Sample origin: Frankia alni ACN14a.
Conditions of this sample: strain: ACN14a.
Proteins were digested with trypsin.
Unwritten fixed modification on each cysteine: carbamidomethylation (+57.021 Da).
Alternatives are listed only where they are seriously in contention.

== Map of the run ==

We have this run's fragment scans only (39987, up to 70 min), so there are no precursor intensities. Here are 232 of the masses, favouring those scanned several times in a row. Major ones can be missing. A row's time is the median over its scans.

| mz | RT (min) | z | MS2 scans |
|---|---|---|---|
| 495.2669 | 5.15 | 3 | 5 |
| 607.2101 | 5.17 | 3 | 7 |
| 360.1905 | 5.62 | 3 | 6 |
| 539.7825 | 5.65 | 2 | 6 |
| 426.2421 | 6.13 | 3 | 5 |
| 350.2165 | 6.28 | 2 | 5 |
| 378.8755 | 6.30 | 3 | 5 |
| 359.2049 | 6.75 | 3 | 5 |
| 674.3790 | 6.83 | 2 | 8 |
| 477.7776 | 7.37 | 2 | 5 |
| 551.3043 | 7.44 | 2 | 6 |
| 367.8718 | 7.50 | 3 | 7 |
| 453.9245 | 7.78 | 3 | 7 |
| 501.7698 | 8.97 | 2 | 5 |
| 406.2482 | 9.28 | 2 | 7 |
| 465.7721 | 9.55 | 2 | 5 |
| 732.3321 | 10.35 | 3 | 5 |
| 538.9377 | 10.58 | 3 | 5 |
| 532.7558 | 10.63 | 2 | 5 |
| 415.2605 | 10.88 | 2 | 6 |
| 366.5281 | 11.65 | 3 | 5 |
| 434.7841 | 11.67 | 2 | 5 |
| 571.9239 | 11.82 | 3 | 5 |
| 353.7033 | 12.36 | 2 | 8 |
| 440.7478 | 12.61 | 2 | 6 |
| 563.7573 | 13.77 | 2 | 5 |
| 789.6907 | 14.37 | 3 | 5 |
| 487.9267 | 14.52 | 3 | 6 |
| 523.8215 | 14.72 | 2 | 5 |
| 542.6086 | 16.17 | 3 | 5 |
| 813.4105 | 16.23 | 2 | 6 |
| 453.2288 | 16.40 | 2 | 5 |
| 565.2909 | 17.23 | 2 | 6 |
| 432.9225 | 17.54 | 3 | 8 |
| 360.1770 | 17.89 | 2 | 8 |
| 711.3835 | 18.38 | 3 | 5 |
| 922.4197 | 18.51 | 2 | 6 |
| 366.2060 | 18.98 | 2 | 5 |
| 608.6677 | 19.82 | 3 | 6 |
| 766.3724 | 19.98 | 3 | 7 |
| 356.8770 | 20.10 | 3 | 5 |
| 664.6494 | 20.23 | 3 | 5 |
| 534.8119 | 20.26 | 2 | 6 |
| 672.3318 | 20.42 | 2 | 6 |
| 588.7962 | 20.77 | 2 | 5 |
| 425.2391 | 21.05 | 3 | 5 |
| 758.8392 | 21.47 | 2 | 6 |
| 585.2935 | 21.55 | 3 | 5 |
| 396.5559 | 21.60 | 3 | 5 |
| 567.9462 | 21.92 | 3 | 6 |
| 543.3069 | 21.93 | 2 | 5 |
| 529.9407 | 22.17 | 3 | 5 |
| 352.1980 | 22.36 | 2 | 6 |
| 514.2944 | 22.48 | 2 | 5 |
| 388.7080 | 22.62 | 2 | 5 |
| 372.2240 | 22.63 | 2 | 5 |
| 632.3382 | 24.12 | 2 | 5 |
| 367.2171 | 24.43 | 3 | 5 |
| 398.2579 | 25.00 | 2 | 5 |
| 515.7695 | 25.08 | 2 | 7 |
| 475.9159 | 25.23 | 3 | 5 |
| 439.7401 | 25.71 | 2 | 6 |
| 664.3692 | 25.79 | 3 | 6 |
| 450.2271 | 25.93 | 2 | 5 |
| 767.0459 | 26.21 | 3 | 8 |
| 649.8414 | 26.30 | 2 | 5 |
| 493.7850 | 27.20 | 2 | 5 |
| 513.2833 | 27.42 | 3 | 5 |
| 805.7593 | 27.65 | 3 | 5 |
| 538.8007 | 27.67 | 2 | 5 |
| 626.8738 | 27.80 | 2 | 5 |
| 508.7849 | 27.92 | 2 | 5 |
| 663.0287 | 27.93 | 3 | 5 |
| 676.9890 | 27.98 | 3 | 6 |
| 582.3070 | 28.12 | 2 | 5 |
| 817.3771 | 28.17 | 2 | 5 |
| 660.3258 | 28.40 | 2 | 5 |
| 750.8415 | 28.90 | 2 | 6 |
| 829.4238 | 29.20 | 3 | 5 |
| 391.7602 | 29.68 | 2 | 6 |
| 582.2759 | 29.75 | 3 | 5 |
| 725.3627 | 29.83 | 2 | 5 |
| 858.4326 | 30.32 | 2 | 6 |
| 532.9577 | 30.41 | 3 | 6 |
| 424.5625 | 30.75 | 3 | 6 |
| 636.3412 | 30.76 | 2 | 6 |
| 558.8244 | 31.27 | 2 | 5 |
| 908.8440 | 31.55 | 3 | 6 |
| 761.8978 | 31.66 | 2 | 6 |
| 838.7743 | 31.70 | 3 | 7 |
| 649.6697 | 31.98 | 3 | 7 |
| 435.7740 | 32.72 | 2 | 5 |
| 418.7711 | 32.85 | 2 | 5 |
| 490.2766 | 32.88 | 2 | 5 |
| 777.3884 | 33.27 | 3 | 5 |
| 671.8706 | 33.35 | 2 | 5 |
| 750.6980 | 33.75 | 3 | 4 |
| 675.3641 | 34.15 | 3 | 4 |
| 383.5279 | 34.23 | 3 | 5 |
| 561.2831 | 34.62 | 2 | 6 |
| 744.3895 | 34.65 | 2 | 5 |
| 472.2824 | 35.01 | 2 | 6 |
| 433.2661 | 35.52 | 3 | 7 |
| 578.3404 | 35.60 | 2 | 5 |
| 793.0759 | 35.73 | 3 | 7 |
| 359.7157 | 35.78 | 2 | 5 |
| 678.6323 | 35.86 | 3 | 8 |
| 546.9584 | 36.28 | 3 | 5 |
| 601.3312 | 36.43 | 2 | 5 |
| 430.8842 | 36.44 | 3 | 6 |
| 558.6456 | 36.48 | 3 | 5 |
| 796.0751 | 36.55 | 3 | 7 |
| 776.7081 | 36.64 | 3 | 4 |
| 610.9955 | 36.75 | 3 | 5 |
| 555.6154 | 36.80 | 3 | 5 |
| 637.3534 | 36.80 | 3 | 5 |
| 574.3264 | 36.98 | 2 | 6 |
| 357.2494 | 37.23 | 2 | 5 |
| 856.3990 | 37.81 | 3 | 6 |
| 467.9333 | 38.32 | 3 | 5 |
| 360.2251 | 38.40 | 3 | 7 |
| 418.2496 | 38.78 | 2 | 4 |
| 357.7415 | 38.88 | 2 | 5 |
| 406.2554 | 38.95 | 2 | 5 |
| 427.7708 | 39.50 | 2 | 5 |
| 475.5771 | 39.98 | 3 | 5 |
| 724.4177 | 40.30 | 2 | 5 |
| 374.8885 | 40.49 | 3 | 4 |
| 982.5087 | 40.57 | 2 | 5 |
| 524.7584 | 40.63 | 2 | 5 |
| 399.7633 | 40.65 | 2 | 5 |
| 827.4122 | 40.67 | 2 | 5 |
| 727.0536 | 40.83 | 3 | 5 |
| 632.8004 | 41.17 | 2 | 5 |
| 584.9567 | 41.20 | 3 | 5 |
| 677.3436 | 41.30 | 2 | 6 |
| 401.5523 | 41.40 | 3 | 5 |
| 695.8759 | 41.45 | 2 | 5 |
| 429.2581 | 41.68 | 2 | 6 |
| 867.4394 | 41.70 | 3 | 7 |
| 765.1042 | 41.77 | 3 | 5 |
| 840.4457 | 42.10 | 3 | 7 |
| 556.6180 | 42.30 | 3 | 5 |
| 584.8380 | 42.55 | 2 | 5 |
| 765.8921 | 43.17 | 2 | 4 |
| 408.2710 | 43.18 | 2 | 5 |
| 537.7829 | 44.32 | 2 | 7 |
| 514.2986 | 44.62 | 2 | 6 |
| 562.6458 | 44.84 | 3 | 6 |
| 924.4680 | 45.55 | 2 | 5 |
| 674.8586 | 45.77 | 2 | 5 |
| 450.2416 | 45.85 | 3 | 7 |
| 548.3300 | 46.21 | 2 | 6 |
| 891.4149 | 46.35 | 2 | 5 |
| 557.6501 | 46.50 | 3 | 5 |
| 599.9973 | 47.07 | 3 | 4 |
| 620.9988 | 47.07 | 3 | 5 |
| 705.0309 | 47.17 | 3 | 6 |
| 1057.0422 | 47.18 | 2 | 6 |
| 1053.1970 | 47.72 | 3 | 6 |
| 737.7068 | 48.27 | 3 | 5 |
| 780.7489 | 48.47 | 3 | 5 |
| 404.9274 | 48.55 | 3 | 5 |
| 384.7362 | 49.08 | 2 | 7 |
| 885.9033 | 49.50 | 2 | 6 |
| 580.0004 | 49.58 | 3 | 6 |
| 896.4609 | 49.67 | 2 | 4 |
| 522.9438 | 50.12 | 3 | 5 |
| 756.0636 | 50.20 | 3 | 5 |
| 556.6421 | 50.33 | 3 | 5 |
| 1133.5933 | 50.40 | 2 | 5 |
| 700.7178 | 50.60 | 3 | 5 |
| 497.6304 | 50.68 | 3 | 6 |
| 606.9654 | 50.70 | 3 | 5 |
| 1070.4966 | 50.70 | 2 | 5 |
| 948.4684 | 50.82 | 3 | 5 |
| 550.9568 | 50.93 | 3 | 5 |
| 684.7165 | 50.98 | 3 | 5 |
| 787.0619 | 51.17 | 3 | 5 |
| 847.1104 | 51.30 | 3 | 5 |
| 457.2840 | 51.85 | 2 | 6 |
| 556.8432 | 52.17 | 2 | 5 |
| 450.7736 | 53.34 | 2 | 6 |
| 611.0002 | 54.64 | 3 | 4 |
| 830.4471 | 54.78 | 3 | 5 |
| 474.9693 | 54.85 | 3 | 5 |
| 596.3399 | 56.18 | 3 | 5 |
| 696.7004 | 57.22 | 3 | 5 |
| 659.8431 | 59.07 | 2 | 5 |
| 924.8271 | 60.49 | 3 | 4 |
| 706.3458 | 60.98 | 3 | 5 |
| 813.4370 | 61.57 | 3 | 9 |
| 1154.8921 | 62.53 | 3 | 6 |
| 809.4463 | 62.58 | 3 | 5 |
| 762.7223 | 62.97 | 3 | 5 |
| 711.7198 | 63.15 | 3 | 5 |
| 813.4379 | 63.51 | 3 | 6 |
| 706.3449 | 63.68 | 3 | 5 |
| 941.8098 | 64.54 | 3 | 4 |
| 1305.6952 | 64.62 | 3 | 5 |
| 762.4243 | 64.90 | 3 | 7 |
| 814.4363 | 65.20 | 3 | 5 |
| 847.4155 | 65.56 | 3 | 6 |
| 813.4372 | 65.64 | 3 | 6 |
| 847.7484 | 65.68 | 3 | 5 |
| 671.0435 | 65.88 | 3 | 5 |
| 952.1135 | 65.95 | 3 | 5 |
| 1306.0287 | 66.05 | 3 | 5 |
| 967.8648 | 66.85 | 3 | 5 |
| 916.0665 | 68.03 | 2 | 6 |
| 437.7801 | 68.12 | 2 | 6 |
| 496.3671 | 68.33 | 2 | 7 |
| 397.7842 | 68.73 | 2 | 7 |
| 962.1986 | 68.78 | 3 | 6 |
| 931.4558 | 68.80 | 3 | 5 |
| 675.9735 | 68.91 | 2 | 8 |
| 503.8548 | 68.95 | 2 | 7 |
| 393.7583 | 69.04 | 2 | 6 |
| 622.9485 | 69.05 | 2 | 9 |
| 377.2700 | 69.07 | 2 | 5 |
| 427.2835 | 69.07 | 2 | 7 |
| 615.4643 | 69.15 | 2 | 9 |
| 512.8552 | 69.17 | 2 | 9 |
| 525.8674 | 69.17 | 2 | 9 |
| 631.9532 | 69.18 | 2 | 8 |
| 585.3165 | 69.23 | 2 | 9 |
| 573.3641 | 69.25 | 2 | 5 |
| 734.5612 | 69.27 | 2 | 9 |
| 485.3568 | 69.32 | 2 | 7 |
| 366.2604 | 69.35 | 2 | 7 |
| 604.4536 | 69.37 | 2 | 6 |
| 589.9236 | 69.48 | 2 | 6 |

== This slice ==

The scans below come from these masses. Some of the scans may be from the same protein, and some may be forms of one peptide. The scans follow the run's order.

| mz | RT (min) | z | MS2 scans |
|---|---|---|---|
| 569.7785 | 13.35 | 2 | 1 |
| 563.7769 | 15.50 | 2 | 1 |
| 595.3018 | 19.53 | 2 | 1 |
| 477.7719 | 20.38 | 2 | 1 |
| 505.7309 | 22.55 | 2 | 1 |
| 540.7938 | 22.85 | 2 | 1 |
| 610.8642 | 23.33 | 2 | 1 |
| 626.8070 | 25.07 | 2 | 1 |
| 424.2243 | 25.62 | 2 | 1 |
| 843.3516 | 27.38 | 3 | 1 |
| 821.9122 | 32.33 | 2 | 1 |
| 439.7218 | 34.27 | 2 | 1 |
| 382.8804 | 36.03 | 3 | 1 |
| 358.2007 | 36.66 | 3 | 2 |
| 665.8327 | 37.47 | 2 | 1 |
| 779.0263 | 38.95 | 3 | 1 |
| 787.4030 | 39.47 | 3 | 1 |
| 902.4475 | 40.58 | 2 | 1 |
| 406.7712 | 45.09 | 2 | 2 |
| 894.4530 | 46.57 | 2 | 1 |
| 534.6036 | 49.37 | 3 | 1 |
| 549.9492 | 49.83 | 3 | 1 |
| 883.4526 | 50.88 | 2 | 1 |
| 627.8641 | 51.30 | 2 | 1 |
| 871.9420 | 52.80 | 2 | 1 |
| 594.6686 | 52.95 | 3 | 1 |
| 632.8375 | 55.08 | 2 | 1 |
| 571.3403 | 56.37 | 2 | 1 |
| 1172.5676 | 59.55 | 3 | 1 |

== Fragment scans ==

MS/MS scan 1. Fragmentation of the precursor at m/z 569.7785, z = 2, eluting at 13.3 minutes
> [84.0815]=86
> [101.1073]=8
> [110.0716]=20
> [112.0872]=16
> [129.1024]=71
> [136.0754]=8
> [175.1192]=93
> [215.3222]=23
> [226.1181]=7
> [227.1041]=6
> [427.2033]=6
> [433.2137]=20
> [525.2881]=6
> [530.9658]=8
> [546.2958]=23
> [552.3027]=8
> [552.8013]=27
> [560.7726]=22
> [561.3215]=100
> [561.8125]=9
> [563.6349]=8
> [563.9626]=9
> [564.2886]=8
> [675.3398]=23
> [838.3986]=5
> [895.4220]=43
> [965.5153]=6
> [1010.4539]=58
Hits: {"KDGYEISGNR": 0.99}
Source protein: TIGR02453 family protein (FRAAL1804, Q0RPS5)
Identified fragments:
175.12: y1
433.21: y4
546.30: y5
675.34: y6
838.40: y7
895.42: y8
1010.45: y9
226.12: b2-H2O
227.10: b2-NH3
101.11: a1
560.77: precursor-H2O 2+
84.08: imm(K-NH3)
112.09: imm(R-NH3)
136.08: imm(Y)

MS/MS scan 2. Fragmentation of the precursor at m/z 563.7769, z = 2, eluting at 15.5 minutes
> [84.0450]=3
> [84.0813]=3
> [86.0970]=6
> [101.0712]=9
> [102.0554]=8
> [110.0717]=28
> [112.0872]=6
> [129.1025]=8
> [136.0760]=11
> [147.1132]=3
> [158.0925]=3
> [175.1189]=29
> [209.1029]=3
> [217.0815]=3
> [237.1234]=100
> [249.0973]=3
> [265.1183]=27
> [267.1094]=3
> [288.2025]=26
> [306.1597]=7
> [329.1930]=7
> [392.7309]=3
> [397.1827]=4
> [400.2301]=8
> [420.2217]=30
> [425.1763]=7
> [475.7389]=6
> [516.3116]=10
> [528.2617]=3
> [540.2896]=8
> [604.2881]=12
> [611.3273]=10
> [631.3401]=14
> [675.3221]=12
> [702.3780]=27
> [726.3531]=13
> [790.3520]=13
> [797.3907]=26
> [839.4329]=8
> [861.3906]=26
Hits: {"ASEHADVEIR": 0.99}
Source protein: Flavin-dependent thymidylate synthase (thyX, Q0RDU1)
Identified fragments:
175.12: y1
288.20: y2
516.31: y4
631.34: y5
702.38: y6
839.43: y7
420.22: y7 2+
528.26: y9 2+
425.18: b4
158.09: y1-NH3
475.74: y8-H2O 2+
397.18: a4
84.05: imm(E-H2O)
86.10: imm(L/I)
102.06: imm(E)
110.07: imm(H)
112.09: imm(R-NH3)
Likely co-fragmented peptide: TYADAGM(ox)APGR, charge 2, m/z 563.25; its peaks: b2 265.12, y3 329.19, y4 400.23, y6 604.29, y7 675.32, y8 790.35, y9 861.39

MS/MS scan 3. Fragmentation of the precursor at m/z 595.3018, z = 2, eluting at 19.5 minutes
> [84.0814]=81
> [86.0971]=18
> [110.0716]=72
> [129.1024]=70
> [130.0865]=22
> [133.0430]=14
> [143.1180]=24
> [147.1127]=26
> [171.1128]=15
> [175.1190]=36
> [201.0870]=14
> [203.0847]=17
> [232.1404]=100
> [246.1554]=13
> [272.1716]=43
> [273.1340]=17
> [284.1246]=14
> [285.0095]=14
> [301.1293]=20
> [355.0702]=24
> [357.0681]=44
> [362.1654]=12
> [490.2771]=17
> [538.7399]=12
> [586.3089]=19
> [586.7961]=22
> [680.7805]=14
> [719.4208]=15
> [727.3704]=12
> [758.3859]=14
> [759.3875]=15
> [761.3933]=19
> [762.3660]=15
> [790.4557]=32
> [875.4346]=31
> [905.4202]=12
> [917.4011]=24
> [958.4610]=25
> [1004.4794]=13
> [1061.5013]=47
Hits: {"KGEGGPFVADGR": 0.99}
Source protein: Thiolase (FRAAL3420, Q0RK94)
Identified fragments:
175.12: y1
232.14: y2
761.39: y7
875.43: y9
1004.48: y10
1061.50: y11
958.46: b10
84.08: imm(K-NH3)

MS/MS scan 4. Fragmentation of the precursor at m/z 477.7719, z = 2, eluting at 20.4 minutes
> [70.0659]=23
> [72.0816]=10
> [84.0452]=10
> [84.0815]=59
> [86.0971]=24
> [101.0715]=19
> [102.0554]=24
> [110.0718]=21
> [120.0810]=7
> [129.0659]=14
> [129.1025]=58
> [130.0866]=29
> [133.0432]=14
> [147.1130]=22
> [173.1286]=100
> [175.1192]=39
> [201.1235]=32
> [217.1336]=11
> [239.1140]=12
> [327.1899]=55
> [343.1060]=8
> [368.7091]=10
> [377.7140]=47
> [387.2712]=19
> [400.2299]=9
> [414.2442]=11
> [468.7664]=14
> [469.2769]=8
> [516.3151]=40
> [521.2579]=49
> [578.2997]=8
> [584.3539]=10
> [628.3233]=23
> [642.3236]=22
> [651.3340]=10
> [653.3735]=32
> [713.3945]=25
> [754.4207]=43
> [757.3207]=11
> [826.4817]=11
Hits: {"SLTHELVR": 0.99}
Source protein: Flavin-dependent thymidylate synthase (thyX, Q0RDU1)
Identified fragments:
175.12: y1
387.27: y3
516.32: y4
653.37: y5
327.19: y5 2+
754.42: y6
377.71: y6 2+
201.12: b2
368.71: y6-H2O 2+
173.13: a2
468.77: precursor-H2O 2+
239.11: internal TH
72.08: imm(V)
84.05: imm(E-H2O)
86.10: imm(L/I)
102.06: imm(E)
110.07: imm(H)

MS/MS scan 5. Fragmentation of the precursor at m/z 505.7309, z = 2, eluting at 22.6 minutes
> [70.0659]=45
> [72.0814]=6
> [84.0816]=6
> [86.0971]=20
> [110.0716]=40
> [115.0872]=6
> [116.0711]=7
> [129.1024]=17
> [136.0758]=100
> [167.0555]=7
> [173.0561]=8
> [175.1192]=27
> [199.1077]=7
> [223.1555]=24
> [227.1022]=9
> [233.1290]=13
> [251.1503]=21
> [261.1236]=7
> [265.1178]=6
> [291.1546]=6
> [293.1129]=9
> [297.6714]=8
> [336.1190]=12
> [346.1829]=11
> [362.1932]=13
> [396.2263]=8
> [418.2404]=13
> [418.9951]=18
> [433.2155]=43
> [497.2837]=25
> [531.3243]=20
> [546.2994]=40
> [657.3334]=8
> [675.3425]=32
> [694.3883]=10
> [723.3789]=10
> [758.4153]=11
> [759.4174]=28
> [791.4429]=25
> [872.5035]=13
Relative to scan 1, the neutral mass is about 128.10 Da lighter. The peaks in common include that scan's y1, y4, y5 and y6.
Hits: {"DGYEISGNR": 0.99}
Source protein: TIGR02453 family protein (FRAAL1804, Q0RPS5)
Identified fragments:
175.12: y1
346.18: y3
433.22: y4
546.30: y5
675.34: y6
173.06: b2
336.12: b3
657.33: y6-H2O
265.12: internal YE-CO
293.11: internal YE
86.10: imm(L/I)
136.08: imm(Y)

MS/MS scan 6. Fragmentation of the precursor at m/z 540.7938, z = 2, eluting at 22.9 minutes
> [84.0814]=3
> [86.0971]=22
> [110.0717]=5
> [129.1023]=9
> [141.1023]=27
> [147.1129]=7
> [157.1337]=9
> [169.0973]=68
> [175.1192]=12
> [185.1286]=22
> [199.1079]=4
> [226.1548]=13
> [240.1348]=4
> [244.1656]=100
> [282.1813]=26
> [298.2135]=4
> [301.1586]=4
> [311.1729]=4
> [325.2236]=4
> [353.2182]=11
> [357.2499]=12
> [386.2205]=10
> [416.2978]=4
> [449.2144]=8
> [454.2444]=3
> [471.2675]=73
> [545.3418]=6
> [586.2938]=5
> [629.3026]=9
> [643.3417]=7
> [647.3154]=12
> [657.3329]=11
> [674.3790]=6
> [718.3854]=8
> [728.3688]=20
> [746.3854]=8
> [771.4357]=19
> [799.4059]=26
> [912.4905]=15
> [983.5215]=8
Hits: {"PALAAADPQAR": 0.90}
Identified fragments:
175.12: y1
471.27: y4
586.29: y5
657.33: y6
728.37: y7
799.41: y8
912.49: y9
983.52: y10
169.10: b2
282.18: b3
353.22: b4
454.24: y4-NH3
141.10: a2
325.22: a4
157.13: internal AL-CO
185.13: internal AL
86.10: imm(L/I)
Likely co-fragmented peptide: RYEPTVTPEEIRK, charge 3, m/z 539.96; its peaks: y1 147.11, y3 416.30, b3 449.21, y4 545.34, b5 647.32, y5 674.38, b6 746.39, y6 771.44

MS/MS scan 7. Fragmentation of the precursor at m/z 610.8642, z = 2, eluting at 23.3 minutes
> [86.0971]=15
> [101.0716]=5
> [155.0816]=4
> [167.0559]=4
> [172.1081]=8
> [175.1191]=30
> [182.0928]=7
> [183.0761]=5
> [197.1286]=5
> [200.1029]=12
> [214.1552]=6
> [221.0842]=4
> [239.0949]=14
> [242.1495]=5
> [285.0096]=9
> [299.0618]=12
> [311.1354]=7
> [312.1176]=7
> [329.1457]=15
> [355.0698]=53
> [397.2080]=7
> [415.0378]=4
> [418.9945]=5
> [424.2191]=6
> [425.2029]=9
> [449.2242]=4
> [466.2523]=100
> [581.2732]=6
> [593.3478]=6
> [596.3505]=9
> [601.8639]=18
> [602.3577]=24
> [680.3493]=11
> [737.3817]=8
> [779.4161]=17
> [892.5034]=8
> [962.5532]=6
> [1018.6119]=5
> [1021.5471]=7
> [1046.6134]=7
Hits: {"QLVQRPNPLR": 0.90}
Source protein: Acyl-CoA dehydrogenase (FRAAL3416, Q0RK98)
Identified fragments:
175.12: y1
596.35: y5
242.15: b2
1046.61: b9
962.55: y8-NH3
101.07: a1
214.16: a2
1018.61: a9
601.86: precursor-H2O 2+
602.36: precursor-NH3 2+
86.10: imm(L/I)
Likely co-fragmented peptide: QAEIVVDPGHR, charge 2, m/z 610.82; its peaks: b2 200.10, b3 329.15, y4 466.25, y6 680.35, y7 779.42, y8 892.50, y9 1021.55

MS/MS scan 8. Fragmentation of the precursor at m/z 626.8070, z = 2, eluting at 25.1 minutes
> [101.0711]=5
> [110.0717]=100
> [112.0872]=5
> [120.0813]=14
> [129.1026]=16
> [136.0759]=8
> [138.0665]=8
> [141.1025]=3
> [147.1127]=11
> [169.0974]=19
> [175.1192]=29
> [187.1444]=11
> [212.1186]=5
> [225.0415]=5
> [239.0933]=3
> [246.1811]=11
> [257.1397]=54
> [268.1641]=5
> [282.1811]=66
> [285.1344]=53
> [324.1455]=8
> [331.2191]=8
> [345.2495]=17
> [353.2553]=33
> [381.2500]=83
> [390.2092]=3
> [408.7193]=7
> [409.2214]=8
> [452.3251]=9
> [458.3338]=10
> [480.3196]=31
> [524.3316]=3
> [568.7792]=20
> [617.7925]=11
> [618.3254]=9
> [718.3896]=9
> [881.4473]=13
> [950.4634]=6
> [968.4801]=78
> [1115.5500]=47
Hits: {"HFSYSQLSQR": 0.99}
Source protein: Flavin-dependent thymidylate synthase (thyX, Q0RDU1)
Identified fragments:
175.12: y1
390.21: y3
718.39: y6
881.45: y7
968.48: y8
1115.55: y9
285.13: b2
950.46: y8-H2O
257.14: a2
101.07: imm(Q)
110.07: imm(H)
112.09: imm(R-NH3)
120.08: imm(F)
136.08: imm(Y)

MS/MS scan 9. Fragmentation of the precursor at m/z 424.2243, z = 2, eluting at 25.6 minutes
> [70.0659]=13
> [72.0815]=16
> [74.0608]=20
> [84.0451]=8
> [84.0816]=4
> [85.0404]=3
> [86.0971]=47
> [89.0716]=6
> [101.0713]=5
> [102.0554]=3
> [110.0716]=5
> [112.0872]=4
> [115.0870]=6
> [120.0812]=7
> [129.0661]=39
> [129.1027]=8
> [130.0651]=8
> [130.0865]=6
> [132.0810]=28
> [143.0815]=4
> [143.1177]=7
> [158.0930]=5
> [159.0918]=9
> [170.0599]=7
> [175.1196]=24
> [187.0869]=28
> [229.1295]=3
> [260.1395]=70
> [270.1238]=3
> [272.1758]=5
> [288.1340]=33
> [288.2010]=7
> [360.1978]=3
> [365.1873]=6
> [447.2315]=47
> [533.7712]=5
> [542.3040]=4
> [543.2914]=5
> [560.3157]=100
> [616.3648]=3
Hits: {"TWISNAR": 0.99}
Source protein: Acyl-CoA dehydrogenase (FRAAL3416, Q0RK98)
Identified fragments:
175.12: y1
360.20: y3
447.23: y4
560.32: y5
288.13: b2
158.09: y1-NH3
229.13: y2-NH3
542.30: y5-H2O
543.29: y5-NH3
365.19: y6-NH3 2+
270.12: b2-H2O
74.06: a1
260.14: a2
86.10: imm(L/I)
112.09: imm(R-NH3)
159.09: imm(W)

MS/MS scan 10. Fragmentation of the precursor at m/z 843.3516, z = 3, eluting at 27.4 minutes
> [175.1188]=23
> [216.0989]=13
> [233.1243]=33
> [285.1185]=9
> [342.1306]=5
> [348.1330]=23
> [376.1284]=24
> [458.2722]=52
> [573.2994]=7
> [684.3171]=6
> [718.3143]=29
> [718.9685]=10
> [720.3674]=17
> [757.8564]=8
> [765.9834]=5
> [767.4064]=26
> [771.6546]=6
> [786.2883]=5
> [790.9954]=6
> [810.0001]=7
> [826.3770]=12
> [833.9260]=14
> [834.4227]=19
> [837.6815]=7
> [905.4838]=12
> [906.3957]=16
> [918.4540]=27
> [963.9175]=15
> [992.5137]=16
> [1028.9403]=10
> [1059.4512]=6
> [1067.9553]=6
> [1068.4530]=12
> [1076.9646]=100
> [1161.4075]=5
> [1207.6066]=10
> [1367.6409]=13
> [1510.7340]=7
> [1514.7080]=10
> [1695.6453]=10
Hits: {"TGGCPEDCHFCSQSGKFDSPVR": 0.99}
Source protein: Biotin synthase (bioB, Q0RD46)
Identified fragments:
175.12: y1
458.27: y4
573.30: y5
720.37: y6
905.48: y8
992.51: y9
1207.61: y11
1367.64: y12
684.32: y12 2+
1514.71: y13
757.86: y13 2+
906.40: y15 2+
963.92: y16 2+
1076.96: y18 2+
771.65: y19 3+
216.10: b3
376.13: b4
1161.41: b10
1067.96: y18-H2O 2+
1068.45: y18-NH3 2+
348.13: a4
837.68: precursor-NH3 3+
342.13: internal PED
786.29: internal PEDCHF

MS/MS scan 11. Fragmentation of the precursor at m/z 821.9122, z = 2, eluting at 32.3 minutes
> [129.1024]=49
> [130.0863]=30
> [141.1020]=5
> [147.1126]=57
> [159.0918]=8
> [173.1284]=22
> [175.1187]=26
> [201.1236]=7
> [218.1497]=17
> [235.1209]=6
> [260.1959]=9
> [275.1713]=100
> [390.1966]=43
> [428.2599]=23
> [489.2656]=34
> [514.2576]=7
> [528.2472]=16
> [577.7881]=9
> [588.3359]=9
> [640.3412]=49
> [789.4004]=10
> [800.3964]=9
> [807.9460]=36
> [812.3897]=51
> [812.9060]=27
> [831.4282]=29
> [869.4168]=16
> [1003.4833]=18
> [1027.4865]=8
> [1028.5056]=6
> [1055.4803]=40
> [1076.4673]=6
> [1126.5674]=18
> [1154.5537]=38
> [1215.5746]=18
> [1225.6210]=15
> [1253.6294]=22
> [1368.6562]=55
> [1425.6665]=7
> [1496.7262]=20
Hits: {"TVARPDGDGWVVDGAK": 0.99}
Source protein: Acyl-CoA dehydrogenase (FRAAL3416, Q0RK98)
Identified fragments:
147.11: y1
218.15: y2
275.17: y3
390.20: y4
489.27: y5
588.34: y6
831.43: y8
1003.48: y10
1215.57: y12
201.12: b2
428.26: b4
640.34: b6
812.39: b8
869.42: b9
1055.48: b10
528.25: b10 2+
1154.55: b11
577.79: b11 2+
1253.63: b12
1368.66: b13
1425.67: b14
1496.73: b15
129.10: y1-H2O
130.09: y1-NH3
173.13: a2
1126.57: a11
812.91: precursor-H2O 2+
159.09: imm(W)

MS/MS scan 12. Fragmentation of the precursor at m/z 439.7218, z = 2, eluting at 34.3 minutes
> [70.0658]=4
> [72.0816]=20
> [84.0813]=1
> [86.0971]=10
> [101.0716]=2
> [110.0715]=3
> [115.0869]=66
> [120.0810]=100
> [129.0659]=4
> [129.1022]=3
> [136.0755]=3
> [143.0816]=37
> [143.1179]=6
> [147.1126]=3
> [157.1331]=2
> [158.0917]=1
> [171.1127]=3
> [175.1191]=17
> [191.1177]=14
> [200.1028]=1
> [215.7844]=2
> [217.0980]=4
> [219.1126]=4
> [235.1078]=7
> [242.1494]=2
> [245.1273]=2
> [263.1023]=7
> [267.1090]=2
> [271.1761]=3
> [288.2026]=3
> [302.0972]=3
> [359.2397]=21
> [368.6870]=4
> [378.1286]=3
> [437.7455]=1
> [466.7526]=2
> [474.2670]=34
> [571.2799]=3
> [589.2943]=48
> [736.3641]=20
Hits: {"AAFDDALR": 0.99}
Source protein: Acyl-CoA dehydrogenase (FRAAL3416, Q0RK98)
Identified fragments:
175.12: y1
288.20: y2
359.24: y3
474.27: y4
589.29: y5
736.36: y6
368.69: y6 2+
143.08: b2
158.09: y1-NH3
271.18: y2-NH3
571.28: y5-H2O
115.09: a2
191.12: internal AF-CO
219.11: internal AF
235.11: internal FD-CO
263.10: internal FD
302.10: internal DDA
378.13: internal FDD
86.10: imm(L/I)
120.08: imm(F)

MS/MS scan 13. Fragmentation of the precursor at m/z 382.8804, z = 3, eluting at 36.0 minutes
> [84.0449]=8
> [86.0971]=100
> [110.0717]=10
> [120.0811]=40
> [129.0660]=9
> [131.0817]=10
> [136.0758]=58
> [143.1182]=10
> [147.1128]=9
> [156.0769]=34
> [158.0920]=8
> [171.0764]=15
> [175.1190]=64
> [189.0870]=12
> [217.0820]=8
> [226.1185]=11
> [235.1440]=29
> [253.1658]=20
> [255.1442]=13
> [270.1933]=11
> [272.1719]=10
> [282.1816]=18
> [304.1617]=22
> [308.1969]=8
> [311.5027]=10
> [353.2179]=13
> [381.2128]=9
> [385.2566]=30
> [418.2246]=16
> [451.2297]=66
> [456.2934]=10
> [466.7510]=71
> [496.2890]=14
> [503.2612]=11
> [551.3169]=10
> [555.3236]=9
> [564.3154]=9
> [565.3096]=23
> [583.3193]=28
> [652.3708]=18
Hits: {"LRPESLFER": 0.99}
Source protein: 1-acylglycerol-3-phosphate O-acyltransferase (FRAAL2133, Q0RNV4)
Identified fragments:
175.12: y1
304.16: y2
451.23: y3
226.12: y3 2+
564.32: y4
270.19: b2
496.29: b4
583.32: b5
158.09: y1-NH3
253.17: b2-NH3
565.31: b5-H2O
555.32: a5
189.09: internal ES-CO
217.08: internal ES
84.04: imm(E-H2O)
86.10: imm(L/I)
120.08: imm(F)

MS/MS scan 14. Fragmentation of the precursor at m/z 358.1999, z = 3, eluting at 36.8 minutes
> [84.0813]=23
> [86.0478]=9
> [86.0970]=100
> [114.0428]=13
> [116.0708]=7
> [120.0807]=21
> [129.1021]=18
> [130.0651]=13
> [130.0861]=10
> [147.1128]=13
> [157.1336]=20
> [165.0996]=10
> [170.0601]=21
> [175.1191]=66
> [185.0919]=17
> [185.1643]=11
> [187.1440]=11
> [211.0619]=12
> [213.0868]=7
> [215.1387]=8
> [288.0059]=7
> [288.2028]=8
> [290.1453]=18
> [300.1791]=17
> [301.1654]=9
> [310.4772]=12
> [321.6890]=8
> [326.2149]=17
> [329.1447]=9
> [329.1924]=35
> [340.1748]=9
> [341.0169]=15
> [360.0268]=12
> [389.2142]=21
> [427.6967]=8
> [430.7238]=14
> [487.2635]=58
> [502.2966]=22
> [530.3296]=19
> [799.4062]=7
Hits: {"VLRDWLDR": 0.95}
Source protein: TIGR02453 family protein (FRAAL1804, Q0RPS5)
Identified fragments:
175.12: y1
290.15: y2
430.72: y6 2+
487.26: y7 2+
185.16: a2
86.10: imm(L/I)

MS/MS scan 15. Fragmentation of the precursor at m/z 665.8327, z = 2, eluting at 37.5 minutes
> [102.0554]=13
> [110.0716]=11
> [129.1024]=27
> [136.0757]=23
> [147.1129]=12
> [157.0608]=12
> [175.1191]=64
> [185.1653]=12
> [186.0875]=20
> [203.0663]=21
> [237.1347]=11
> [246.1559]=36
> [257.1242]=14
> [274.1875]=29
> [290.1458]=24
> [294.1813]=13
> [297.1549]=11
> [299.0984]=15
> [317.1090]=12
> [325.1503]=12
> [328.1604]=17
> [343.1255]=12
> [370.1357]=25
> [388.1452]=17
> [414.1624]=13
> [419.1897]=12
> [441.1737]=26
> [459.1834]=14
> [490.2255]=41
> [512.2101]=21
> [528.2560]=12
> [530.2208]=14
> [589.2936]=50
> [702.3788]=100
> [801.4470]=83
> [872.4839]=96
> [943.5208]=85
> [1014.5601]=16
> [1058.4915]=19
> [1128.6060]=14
Hits: {"SDGGAAAVLVAEDR": 0.99}
Source protein: Thiolase (FRAAL3420, Q0RK94)
Identified fragments:
175.12: y1
290.15: y2
419.19: y3
490.23: y4
589.29: y5
702.38: y6
801.45: y7
872.48: y8
943.52: y9
1014.56: y10
1128.61: y12
203.07: b2
317.11: b4
388.15: b5
459.18: b6
530.22: b7
299.10: b4-H2O
370.14: b5-H2O
441.17: b6-H2O
512.21: b7-H2O
186.09: internal GGA
257.12: internal GGAA
102.06: imm(E)

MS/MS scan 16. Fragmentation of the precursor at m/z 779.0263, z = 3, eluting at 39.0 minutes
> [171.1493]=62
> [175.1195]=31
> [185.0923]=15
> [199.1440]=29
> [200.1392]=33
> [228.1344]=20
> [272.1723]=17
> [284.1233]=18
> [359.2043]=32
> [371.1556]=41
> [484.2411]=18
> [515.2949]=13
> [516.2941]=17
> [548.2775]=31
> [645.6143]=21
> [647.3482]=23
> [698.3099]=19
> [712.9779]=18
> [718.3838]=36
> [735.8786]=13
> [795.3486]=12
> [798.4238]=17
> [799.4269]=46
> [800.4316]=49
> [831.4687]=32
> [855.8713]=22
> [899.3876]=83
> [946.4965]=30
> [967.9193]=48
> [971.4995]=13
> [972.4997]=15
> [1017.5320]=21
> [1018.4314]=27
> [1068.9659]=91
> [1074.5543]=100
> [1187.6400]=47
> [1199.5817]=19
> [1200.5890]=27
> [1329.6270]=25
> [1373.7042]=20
Hits: {"VVTTHSWEERWETCEMVR": 0.90}
Source protein: Biotin synthase (bioB, Q0RD46)
Identified fragments:
175.12: y1
795.35: y6
698.31: y10 2+
855.87: y12 2+
899.39: y13 2+
967.92: y14 2+
1018.43: y15 2+
1068.97: y16 2+
712.98: y16 3+
199.14: b2
171.15: a2
Likely co-fragmented peptide: SPGELGADIAVGSTQR, charge 2, m/z 779.40; its peaks: b2 185.09, b4 371.16, b5 484.24, y5 548.28, y6 647.35, y7 718.38, y8 831.47, y9 946.50, y10 1017.53, y11 1074.55, y12 1187.64, y14 1373.70

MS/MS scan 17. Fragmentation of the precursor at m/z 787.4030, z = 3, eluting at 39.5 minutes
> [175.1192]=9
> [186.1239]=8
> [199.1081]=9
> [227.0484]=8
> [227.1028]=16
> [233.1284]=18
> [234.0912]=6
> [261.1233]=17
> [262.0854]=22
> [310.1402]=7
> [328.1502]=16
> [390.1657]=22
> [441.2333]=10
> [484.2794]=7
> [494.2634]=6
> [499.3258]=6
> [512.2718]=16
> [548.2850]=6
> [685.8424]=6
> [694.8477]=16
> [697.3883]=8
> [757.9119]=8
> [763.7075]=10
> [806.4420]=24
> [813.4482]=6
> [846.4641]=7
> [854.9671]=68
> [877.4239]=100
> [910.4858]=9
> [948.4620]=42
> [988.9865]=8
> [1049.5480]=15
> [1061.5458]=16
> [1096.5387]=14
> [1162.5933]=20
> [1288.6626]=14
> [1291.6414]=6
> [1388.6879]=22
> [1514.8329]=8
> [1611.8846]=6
Hits: {"TCPYEPPPAYKEIGQEGPVVK isolated at M+1": 0.90}
Source protein: Cytochrome P450-SU1 (P450-CVA1) (CYP105A1) (FRAAL4085, Q0RIE2)
Identified fragments:
499.33: y5
813.45: y8
1514.83: y14
757.91: y14 2+
1611.88: y15
806.44: y15 2+
854.97: y16 2+
1049.55: y19 2+
262.09: b2
846.46: y16-NH3 2+
910.49: y17-H2O 2+
234.09: a2
390.17: internal PYE

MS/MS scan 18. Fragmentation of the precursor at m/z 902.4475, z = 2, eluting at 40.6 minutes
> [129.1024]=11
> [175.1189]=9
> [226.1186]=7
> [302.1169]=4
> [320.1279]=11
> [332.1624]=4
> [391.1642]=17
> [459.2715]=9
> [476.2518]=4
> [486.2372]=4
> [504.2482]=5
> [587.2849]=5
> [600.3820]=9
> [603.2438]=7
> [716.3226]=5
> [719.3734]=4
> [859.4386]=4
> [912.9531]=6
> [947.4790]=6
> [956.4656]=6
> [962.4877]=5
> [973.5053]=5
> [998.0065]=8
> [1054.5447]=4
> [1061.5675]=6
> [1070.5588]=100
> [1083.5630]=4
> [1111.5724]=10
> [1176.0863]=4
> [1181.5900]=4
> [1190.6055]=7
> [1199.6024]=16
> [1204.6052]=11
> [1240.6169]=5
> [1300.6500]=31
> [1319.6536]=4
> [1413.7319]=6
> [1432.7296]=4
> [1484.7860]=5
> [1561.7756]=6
Hits: {"ATM(ox)ALTEPGGGSDLQALR": 0.90}
Source protein: Acyl-CoA dehydrogenase (FRAAL3416, Q0RK98)
Identified fragments:
175.12: y1
600.38: y5
973.51: y10
1070.56: y11
1199.60: y12
1300.65: y13
1413.73: y14
320.13: b3
391.16: b4
504.25: b5
1181.59: y12-H2O
302.12: b3-H2O
486.24: b5-H2O
587.28: b6-H2O
716.32: b7-H2O
476.25: a5
332.16: internal M(ox)AL

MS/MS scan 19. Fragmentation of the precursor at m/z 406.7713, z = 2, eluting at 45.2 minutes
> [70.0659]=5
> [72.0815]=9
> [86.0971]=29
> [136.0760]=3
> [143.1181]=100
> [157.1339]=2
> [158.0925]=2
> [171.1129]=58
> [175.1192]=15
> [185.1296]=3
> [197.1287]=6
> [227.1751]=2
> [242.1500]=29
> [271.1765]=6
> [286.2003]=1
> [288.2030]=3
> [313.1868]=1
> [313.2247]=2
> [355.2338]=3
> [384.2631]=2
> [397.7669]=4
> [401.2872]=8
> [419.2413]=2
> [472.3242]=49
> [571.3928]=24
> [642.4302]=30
Hits: {"GLAVAILR": 0.99}
Source protein: Flavin-dependent thymidylate synthase (thyX, Q0RDU1)
Identified fragments:
175.12: y1
288.20: y2
401.29: y3
472.32: y4
571.39: y5
286.20: y5 2+
642.43: y6
171.11: b2
242.15: b3
158.09: y1-NH3
271.18: y2-NH3
384.26: y3-NH3
143.12: a2
397.77: precursor-H2O 2+
157.13: internal LA-CO
185.13: internal LA
227.18: internal IL
355.23: internal LAVA
72.08: imm(V)
86.10: imm(L/I)

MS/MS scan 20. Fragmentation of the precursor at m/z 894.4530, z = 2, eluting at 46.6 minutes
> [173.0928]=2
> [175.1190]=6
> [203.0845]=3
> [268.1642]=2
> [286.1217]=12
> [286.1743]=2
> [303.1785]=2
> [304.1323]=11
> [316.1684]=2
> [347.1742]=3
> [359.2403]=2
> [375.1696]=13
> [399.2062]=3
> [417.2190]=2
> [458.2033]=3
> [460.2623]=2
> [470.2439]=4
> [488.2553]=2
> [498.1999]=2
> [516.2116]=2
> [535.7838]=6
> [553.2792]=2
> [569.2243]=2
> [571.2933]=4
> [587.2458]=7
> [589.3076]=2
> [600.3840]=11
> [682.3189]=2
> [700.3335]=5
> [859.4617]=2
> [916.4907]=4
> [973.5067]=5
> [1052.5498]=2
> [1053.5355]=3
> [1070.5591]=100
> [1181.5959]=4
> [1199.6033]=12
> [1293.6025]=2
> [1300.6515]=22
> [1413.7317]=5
Relative to scan 18, the neutral mass is about 15.99 Da lighter. Recurring here: that scan's y1, y5, y10, y11, y12, y13 and y14. Shifted by that mass: that scan's b3 to 304.13, b4 to 375.17, b5 to 488.26.
Hits: {"ATMALTEPGGGSDLQALR": 0.99}
Source protein: Acyl-CoA dehydrogenase (FRAAL3416, Q0RK98)
Identified fragments:
175.12: y1
359.24: y3
600.38: y5
859.46: y8
916.49: y9
973.51: y10
1070.56: y11
535.78: y11 2+
1199.60: y12
1300.65: y13
1413.73: y14
173.09: b2
304.13: b3
375.17: b4
488.26: b5
589.31: b6
1052.55: y11-H2O
1053.54: y11-NH3
1181.60: y12-H2O
286.12: b3-H2O
470.24: b5-H2O
571.29: b6-H2O
700.33: b7-H2O
347.17: a4
460.26: a5
203.08: internal MA
268.16: internal ALT-H2O
286.17: internal ALT
316.17: internal MAL
417.22: internal TMAL

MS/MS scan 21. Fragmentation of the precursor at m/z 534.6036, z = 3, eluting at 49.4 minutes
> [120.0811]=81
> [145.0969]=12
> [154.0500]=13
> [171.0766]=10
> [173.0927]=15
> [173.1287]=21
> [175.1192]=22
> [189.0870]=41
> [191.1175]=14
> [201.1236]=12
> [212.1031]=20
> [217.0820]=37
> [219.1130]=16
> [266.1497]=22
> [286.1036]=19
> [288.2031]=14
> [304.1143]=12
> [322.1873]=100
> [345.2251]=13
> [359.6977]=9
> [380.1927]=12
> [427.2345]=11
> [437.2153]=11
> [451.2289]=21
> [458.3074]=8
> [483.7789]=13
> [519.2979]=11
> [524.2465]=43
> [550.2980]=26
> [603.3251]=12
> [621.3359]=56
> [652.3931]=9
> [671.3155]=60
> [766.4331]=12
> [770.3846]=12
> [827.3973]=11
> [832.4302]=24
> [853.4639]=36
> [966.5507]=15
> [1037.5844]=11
Hits: {"ELHAVAPNVFSDFR": 0.90}
Source protein: Flavin-dependent thymidylate synthase (thyX, Q0RDU1)
Identified fragments:
175.12: y1
322.19: y2
437.22: y3
219.11: y3 2+
524.25: y4
671.32: y5
770.38: y6
380.19: b3
451.23: b4
550.30: b5
621.34: b6
359.70: b7 2+
832.43: b8
603.33: b6-H2O
212.10: internal PN
120.08: imm(F)
Likely co-fragmented peptide: SESLFALSNGHIGLR, charge 3, m/z 534.29; its peaks: b2 217.08, y2 288.20, b3 304.11, y3 345.23, y4 458.31, y6 652.39, y7 766.43, y8 853.46, y9 966.55, y10 1037.58

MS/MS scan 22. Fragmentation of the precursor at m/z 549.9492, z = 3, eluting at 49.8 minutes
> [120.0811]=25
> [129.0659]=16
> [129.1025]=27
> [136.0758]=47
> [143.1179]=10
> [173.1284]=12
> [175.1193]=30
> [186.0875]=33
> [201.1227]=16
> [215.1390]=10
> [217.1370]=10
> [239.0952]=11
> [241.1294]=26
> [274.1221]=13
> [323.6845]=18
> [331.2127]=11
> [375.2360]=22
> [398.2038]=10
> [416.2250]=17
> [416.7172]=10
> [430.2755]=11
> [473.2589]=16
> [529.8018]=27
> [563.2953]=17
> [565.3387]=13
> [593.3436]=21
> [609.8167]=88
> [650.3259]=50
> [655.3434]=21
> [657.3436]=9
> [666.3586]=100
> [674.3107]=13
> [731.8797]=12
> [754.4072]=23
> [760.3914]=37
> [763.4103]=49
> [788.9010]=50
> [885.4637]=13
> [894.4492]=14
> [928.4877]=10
Hits: {"AGGMLCLLADRDLSR": 0.99}
Source protein: 1-acylglycerol-3-phosphate O-acyltransferase (FRAAL2133, Q0RNV4)
Identified fragments:
175.12: y1
375.24: y3
323.68: y5 2+
416.72: y7 2+
473.26: y8 2+
529.80: y9 2+
609.82: y10 2+
666.36: y11 2+
731.88: y12 2+
760.39: y13 2+
788.90: y14 2+
129.07: b2
186.09: b3
928.49: y8-NH3
173.13: internal LS-CO
201.12: internal LS
274.12: internal LC

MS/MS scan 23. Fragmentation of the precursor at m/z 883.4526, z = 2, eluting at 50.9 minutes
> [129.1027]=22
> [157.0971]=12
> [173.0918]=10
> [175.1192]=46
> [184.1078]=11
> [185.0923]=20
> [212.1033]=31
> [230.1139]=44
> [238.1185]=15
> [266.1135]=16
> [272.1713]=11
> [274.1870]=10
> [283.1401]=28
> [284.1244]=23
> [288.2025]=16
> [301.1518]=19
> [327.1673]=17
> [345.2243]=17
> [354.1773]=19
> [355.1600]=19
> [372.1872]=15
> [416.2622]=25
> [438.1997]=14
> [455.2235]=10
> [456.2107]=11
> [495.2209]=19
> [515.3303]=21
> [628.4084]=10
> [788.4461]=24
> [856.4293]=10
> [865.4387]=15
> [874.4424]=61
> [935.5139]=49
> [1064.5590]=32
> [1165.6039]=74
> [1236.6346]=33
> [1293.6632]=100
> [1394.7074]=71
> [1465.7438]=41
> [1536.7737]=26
Hits: {"QTAATGATEFCIVAAVR": 0.99}
Source protein: Biotin synthase (bioB, Q0RD46)
Identified fragments:
175.12: y1
274.19: y2
345.22: y3
416.26: y4
515.33: y5
628.41: y6
788.45: y7
935.51: y8
1064.56: y9
1165.60: y10
1236.63: y11
1293.66: y12
1394.71: y13
1465.74: y14
1536.77: y15
230.11: b2
301.15: b3
372.19: b4
212.10: b2-H2O
283.14: b3-H2O
284.12: b3-NH3
354.18: b4-H2O
355.16: b4-NH3
455.22: b5-H2O
456.21: b5-NH3
874.44: precursor-H2O 2+
173.09: internal TA

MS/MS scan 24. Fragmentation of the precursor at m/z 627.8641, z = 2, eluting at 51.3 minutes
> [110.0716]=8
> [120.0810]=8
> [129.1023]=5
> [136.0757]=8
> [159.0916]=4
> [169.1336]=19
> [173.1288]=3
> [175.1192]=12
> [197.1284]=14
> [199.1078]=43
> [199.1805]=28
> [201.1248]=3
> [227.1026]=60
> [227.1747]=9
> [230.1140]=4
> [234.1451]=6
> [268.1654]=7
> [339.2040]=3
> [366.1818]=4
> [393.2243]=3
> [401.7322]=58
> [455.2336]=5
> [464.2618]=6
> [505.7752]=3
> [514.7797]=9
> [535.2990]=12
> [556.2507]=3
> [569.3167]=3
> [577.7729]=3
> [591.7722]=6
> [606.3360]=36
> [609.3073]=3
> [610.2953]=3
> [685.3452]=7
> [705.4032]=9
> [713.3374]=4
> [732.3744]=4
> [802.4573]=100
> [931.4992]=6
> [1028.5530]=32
Hits: {"LLPEPVAAAAFR": 0.99}
Source protein: 1-acylglycerol-3-phosphate O-acyltransferase (FRAAL2133, Q0RNV4)
Identified fragments:
175.12: y1
393.22: y3
464.26: y4
535.30: y5
606.34: y6
705.40: y7
802.46: y8
401.73: y8 2+
931.50: y9
1028.55: y10
514.78: y10 2+
227.17: b2
505.78: y10-H2O 2+
199.18: a2
169.13: internal PV-CO
197.13: internal PV
199.11: internal PE-CO
227.10: internal PE
268.17: internal PVA
339.20: internal PVAA
120.08: imm(F)

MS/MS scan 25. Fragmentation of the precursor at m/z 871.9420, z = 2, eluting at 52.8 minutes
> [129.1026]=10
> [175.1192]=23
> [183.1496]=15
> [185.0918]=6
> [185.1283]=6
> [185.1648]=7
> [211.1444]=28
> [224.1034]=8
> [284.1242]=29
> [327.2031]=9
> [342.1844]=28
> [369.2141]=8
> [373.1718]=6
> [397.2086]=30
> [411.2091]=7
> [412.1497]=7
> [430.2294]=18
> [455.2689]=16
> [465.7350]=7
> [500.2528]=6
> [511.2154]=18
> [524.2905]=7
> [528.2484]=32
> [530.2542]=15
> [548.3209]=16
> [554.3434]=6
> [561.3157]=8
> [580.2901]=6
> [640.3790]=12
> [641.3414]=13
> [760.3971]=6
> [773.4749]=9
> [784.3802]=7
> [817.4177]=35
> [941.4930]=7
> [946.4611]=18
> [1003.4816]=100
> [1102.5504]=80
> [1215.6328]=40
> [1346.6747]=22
Hits: {"DAPLMIVGEGTNEIQR": 0.99}
Source protein: Acyl-CoA dehydrogenase (FRAAL3416, Q0RK98)
Identified fragments:
175.12: y1
760.40: y6
817.42: y7
946.46: y8
1003.48: y9
1102.55: y10
1215.63: y11
1346.67: y12
284.12: b3
397.21: b4
528.25: b5
369.21: a4
500.25: a5
183.15: internal PL-CO
211.14: internal PL
342.18: internal PLM
455.27: internal PLMI

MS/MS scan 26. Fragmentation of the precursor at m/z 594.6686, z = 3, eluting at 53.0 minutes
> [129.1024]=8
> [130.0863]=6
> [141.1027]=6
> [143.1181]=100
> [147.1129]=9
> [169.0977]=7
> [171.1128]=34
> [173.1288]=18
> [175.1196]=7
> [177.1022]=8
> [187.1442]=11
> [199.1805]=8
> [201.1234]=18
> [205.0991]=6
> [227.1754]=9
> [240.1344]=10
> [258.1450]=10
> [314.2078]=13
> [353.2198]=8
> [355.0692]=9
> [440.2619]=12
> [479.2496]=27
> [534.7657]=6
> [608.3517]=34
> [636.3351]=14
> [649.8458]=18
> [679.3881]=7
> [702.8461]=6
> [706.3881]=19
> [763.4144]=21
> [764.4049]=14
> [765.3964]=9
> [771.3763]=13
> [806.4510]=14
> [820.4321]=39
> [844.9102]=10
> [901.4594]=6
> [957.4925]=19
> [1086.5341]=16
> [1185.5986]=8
Hits: {"GISILLVEHGPGFTVSR": 0.99}
Source protein: Acyl-CoA dehydrogenase (FRAAL3416, Q0RK98)
Identified fragments:
175.12: y1
763.41: y7
820.43: y8
957.49: y9
479.25: y9 2+
1086.53: y10
1185.60: y11
649.85: y12 2+
706.39: y13 2+
806.45: y15 2+
171.11: b2
258.15: b3
534.77: y10-H2O 2+
240.13: b3-H2O
353.22: b4-H2O
143.12: a2
173.13: internal IS-CO
177.10: internal GF-CO
199.18: internal IL-CO
201.12: internal IS
205.10: internal GF
227.18: internal IL
314.21: internal ISI

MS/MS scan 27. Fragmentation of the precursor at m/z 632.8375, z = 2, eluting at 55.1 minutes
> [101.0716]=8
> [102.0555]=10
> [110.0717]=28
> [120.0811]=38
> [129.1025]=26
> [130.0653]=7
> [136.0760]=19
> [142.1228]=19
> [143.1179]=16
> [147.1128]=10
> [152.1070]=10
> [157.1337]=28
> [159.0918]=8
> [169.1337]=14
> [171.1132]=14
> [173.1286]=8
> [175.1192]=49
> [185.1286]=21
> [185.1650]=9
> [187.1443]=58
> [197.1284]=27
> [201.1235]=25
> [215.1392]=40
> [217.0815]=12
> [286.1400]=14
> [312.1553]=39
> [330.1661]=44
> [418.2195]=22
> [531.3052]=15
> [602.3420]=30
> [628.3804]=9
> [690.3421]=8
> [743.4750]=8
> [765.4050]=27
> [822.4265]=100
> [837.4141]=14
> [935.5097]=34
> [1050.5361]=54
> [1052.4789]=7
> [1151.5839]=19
Hits: {"LTDLGYALGWR": 0.99}
Source protein: 1-acylglycerol-3-phosphate O-acyltransferase (FRAAL2133, Q0RNV4)
Identified fragments:
175.12: y1
418.22: y3
531.31: y4
602.34: y5
765.41: y6
822.43: y7
935.51: y8
1050.54: y9
1151.58: y10
215.14: b2
330.17: b3
197.13: b2-H2O
312.16: b3-H2O
187.14: a2
143.12: internal LG-CO
157.13: internal AL-CO
171.11: internal LG
185.13: internal AL
217.08: internal TD
286.14: internal DLG
136.08: imm(Y)
159.09: imm(W)

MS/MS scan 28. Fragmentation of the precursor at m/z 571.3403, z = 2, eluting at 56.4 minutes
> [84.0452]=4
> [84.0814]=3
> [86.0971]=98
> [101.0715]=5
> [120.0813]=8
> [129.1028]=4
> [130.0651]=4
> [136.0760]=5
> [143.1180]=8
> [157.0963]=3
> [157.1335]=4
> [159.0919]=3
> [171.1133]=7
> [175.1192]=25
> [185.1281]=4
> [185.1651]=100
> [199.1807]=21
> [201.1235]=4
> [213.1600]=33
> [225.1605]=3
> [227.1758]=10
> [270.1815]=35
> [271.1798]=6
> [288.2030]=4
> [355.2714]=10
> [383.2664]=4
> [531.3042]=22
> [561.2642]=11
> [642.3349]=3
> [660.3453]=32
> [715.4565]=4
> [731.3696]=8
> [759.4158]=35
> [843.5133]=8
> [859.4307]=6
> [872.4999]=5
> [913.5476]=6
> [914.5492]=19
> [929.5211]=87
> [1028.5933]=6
Hits: {"LVGLVEGWLR": 0.99}
Source protein: MutT/nudix-family hydrolase (FRAAL0655, Q0RSX5)
Identified fragments:
175.12: y1
288.20: y2
531.30: y4
660.35: y5
759.42: y6
872.50: y7
929.52: y8
1028.59: y9
213.16: b2
270.18: b3
383.27: b4
271.18: y2-NH3
642.33: y5-H2O
185.17: a2
355.27: a4
129.10: internal VG-CO
143.12: internal GL-CO
157.10: internal VG
171.11: internal GL
84.05: imm(E-H2O)
86.10: imm(L/I)
159.09: imm(W)

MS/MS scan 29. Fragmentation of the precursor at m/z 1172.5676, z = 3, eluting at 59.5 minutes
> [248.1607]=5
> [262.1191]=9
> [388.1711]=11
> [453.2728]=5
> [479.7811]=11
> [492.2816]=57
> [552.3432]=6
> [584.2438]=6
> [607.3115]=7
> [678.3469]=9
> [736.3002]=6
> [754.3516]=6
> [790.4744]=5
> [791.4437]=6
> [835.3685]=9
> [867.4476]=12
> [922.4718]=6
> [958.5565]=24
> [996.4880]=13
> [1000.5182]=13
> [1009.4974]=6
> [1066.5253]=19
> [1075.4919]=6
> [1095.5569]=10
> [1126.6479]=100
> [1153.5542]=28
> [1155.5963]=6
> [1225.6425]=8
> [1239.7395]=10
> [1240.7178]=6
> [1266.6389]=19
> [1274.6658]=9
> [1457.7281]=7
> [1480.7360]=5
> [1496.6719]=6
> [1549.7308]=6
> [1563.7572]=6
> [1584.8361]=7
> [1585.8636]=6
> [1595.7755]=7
Hits: {"FNAGPNPEAYYRDPITIDDVLSGSMIADPFTK isolated at M+1": 0.85, "FNAGPN(deam)PEAYYRDPITIDDVLSGSMIADPFTK": 0.05}
Deamidation and a 13C precursor both add about 1 Da.
Source protein: Thiolase (FRAAL3420, Q0RK94)
Identified fragments for the first candidate:
248.16: y2
492.28: y4
607.31: y5
678.35: y6
922.47: y8
1009.50: y9
1066.53: y10
1153.55: y11
1266.64: y12
1480.74: y14
1595.78: y15
1457.73: y26 2+
262.12: b2
1075.49: b19 2+
584.24: b6-NH3

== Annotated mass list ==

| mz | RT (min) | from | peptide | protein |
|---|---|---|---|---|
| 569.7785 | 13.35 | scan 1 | KDGYEISGNR | TIGR02453 family protein (Q0RPS5) |
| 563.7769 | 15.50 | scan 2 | ASEHADVEIR | thyX |
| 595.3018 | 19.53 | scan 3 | KGEGGPFVADGR | Thiolase (Q0RK94) |
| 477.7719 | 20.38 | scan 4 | SLTHELVR | thyX |
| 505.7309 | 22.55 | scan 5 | DGYEISGNR | TIGR02453 family protein (Q0RPS5) |
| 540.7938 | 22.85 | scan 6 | PALAAADPQAR | - |
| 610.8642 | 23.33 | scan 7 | QLVQRPNPLR | Acyl-CoA dehydrogenase (Q0RK98) |
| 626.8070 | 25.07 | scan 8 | HFSYSQLSQR | thyX |
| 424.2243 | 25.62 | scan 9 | TWISNAR | Acyl-CoA dehydrogenase (Q0RK98) |
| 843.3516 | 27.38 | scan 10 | TGGCPEDCHFCSQSGKFDSPVR | bioB |
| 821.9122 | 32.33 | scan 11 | TVARPDGDGWVVDGAK | Acyl-CoA dehydrogenase (Q0RK98) |
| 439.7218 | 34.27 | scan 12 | AAFDDALR | Acyl-CoA dehydrogenase (Q0RK98) |
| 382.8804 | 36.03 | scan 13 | LRPESLFER | 1-acylglycerol-3-phosphate O-acyltransferase (Q0RNV4) |
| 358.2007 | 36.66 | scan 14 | VLRDWLDR | TIGR02453 family protein (Q0RPS5) |
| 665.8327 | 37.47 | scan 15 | SDGGAAAVLVAEDR | Thiolase (Q0RK94) |
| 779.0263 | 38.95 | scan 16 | VVTTHSWEERWETCEMVR | bioB |
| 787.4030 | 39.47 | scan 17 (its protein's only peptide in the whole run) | TCPYEPPPAYKEIGQEGPVVK isolated at M+1 | Cytochrome P450-SU1 (P450-CVA1) (CYP105A1) (Q0RIE2) (rests on one peptide) |
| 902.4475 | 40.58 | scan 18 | ATM(ox)ALTEPGGGSDLQALR | Acyl-CoA dehydrogenase (Q0RK98) |
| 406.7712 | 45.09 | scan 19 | GLAVAILR | thyX |
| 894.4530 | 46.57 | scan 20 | ATMALTEPGGGSDLQALR | Acyl-CoA dehydrogenase (Q0RK98) |
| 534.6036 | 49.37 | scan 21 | ELHAVAPNVFSDFR | thyX |
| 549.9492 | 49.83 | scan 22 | AGGMLCLLADRDLSR | 1-acylglycerol-3-phosphate O-acyltransferase (Q0RNV4) |
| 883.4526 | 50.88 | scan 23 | QTAATGATEFCIVAAVR | bioB |
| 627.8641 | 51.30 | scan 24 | LLPEPVAAAAFR | 1-acylglycerol-3-phosphate O-acyltransferase (Q0RNV4) |
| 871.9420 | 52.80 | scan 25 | DAPLMIVGEGTNEIQR | Acyl-CoA dehydrogenase (Q0RK98) |
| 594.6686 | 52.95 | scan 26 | GISILLVEHGPGFTVSR | Acyl-CoA dehydrogenase (Q0RK98) |
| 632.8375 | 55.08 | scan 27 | LTDLGYALGWR | 1-acylglycerol-3-phosphate O-acyltransferase (Q0RNV4) |
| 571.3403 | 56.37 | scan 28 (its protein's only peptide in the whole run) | LVGLVEGWLR | MutT/nudix-family hydrolase (Q0RSX5) (rests on one peptide) |
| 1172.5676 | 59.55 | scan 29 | FNAGPNPEAYYRDPITIDDVLSGSMIADPFTK isolated at M+1 | Thiolase (Q0RK94) |

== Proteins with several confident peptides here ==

- Scans 1, 5 and 14: 3 peptides of TIGR02453 family protein (FRAAL1804, Q0RPS5). These scans cover residues 139-148 and 201-208 of its 221 residues.
- Scans 2, 4, 8, 19 and 21: 5 peptides of Flavin-dependent thymidylate synthase (thyX, Q0RDU1). These scans cover residues 95-102, 105-114 and 207-238 of its 257 residues.
- Scans 3, 15 and 29: 3 peptides of Thiolase (FRAAL3420, Q0RK94). These scans cover residues 171-202, 209-222 and 299-310 of its 381 residues.
- Scans 7, 9, 11, 12, 18, 20, 25 and 26: 7 peptides of Acyl-CoA dehydrogenase (FRAAL3416, Q0RK98). These scans cover residues 123-163, 184-200, 260-267, 359-374 and 380-389 of its 389 residues.
- Scans 10, 16 and 23: 3 peptides of Biotin synthase (bioB, Q0RD46). These scans cover residues 85-106, 121-137 and 199-216 of its 351 residues.
- Scans 13, 22, 24 and 27: 4 peptides of 1-acylglycerol-3-phosphate O-acyltransferase (FRAAL2133, Q0RNV4). These scans cover residues 6-16, 20-31, 144-152 and 184-198 of its 285 residues.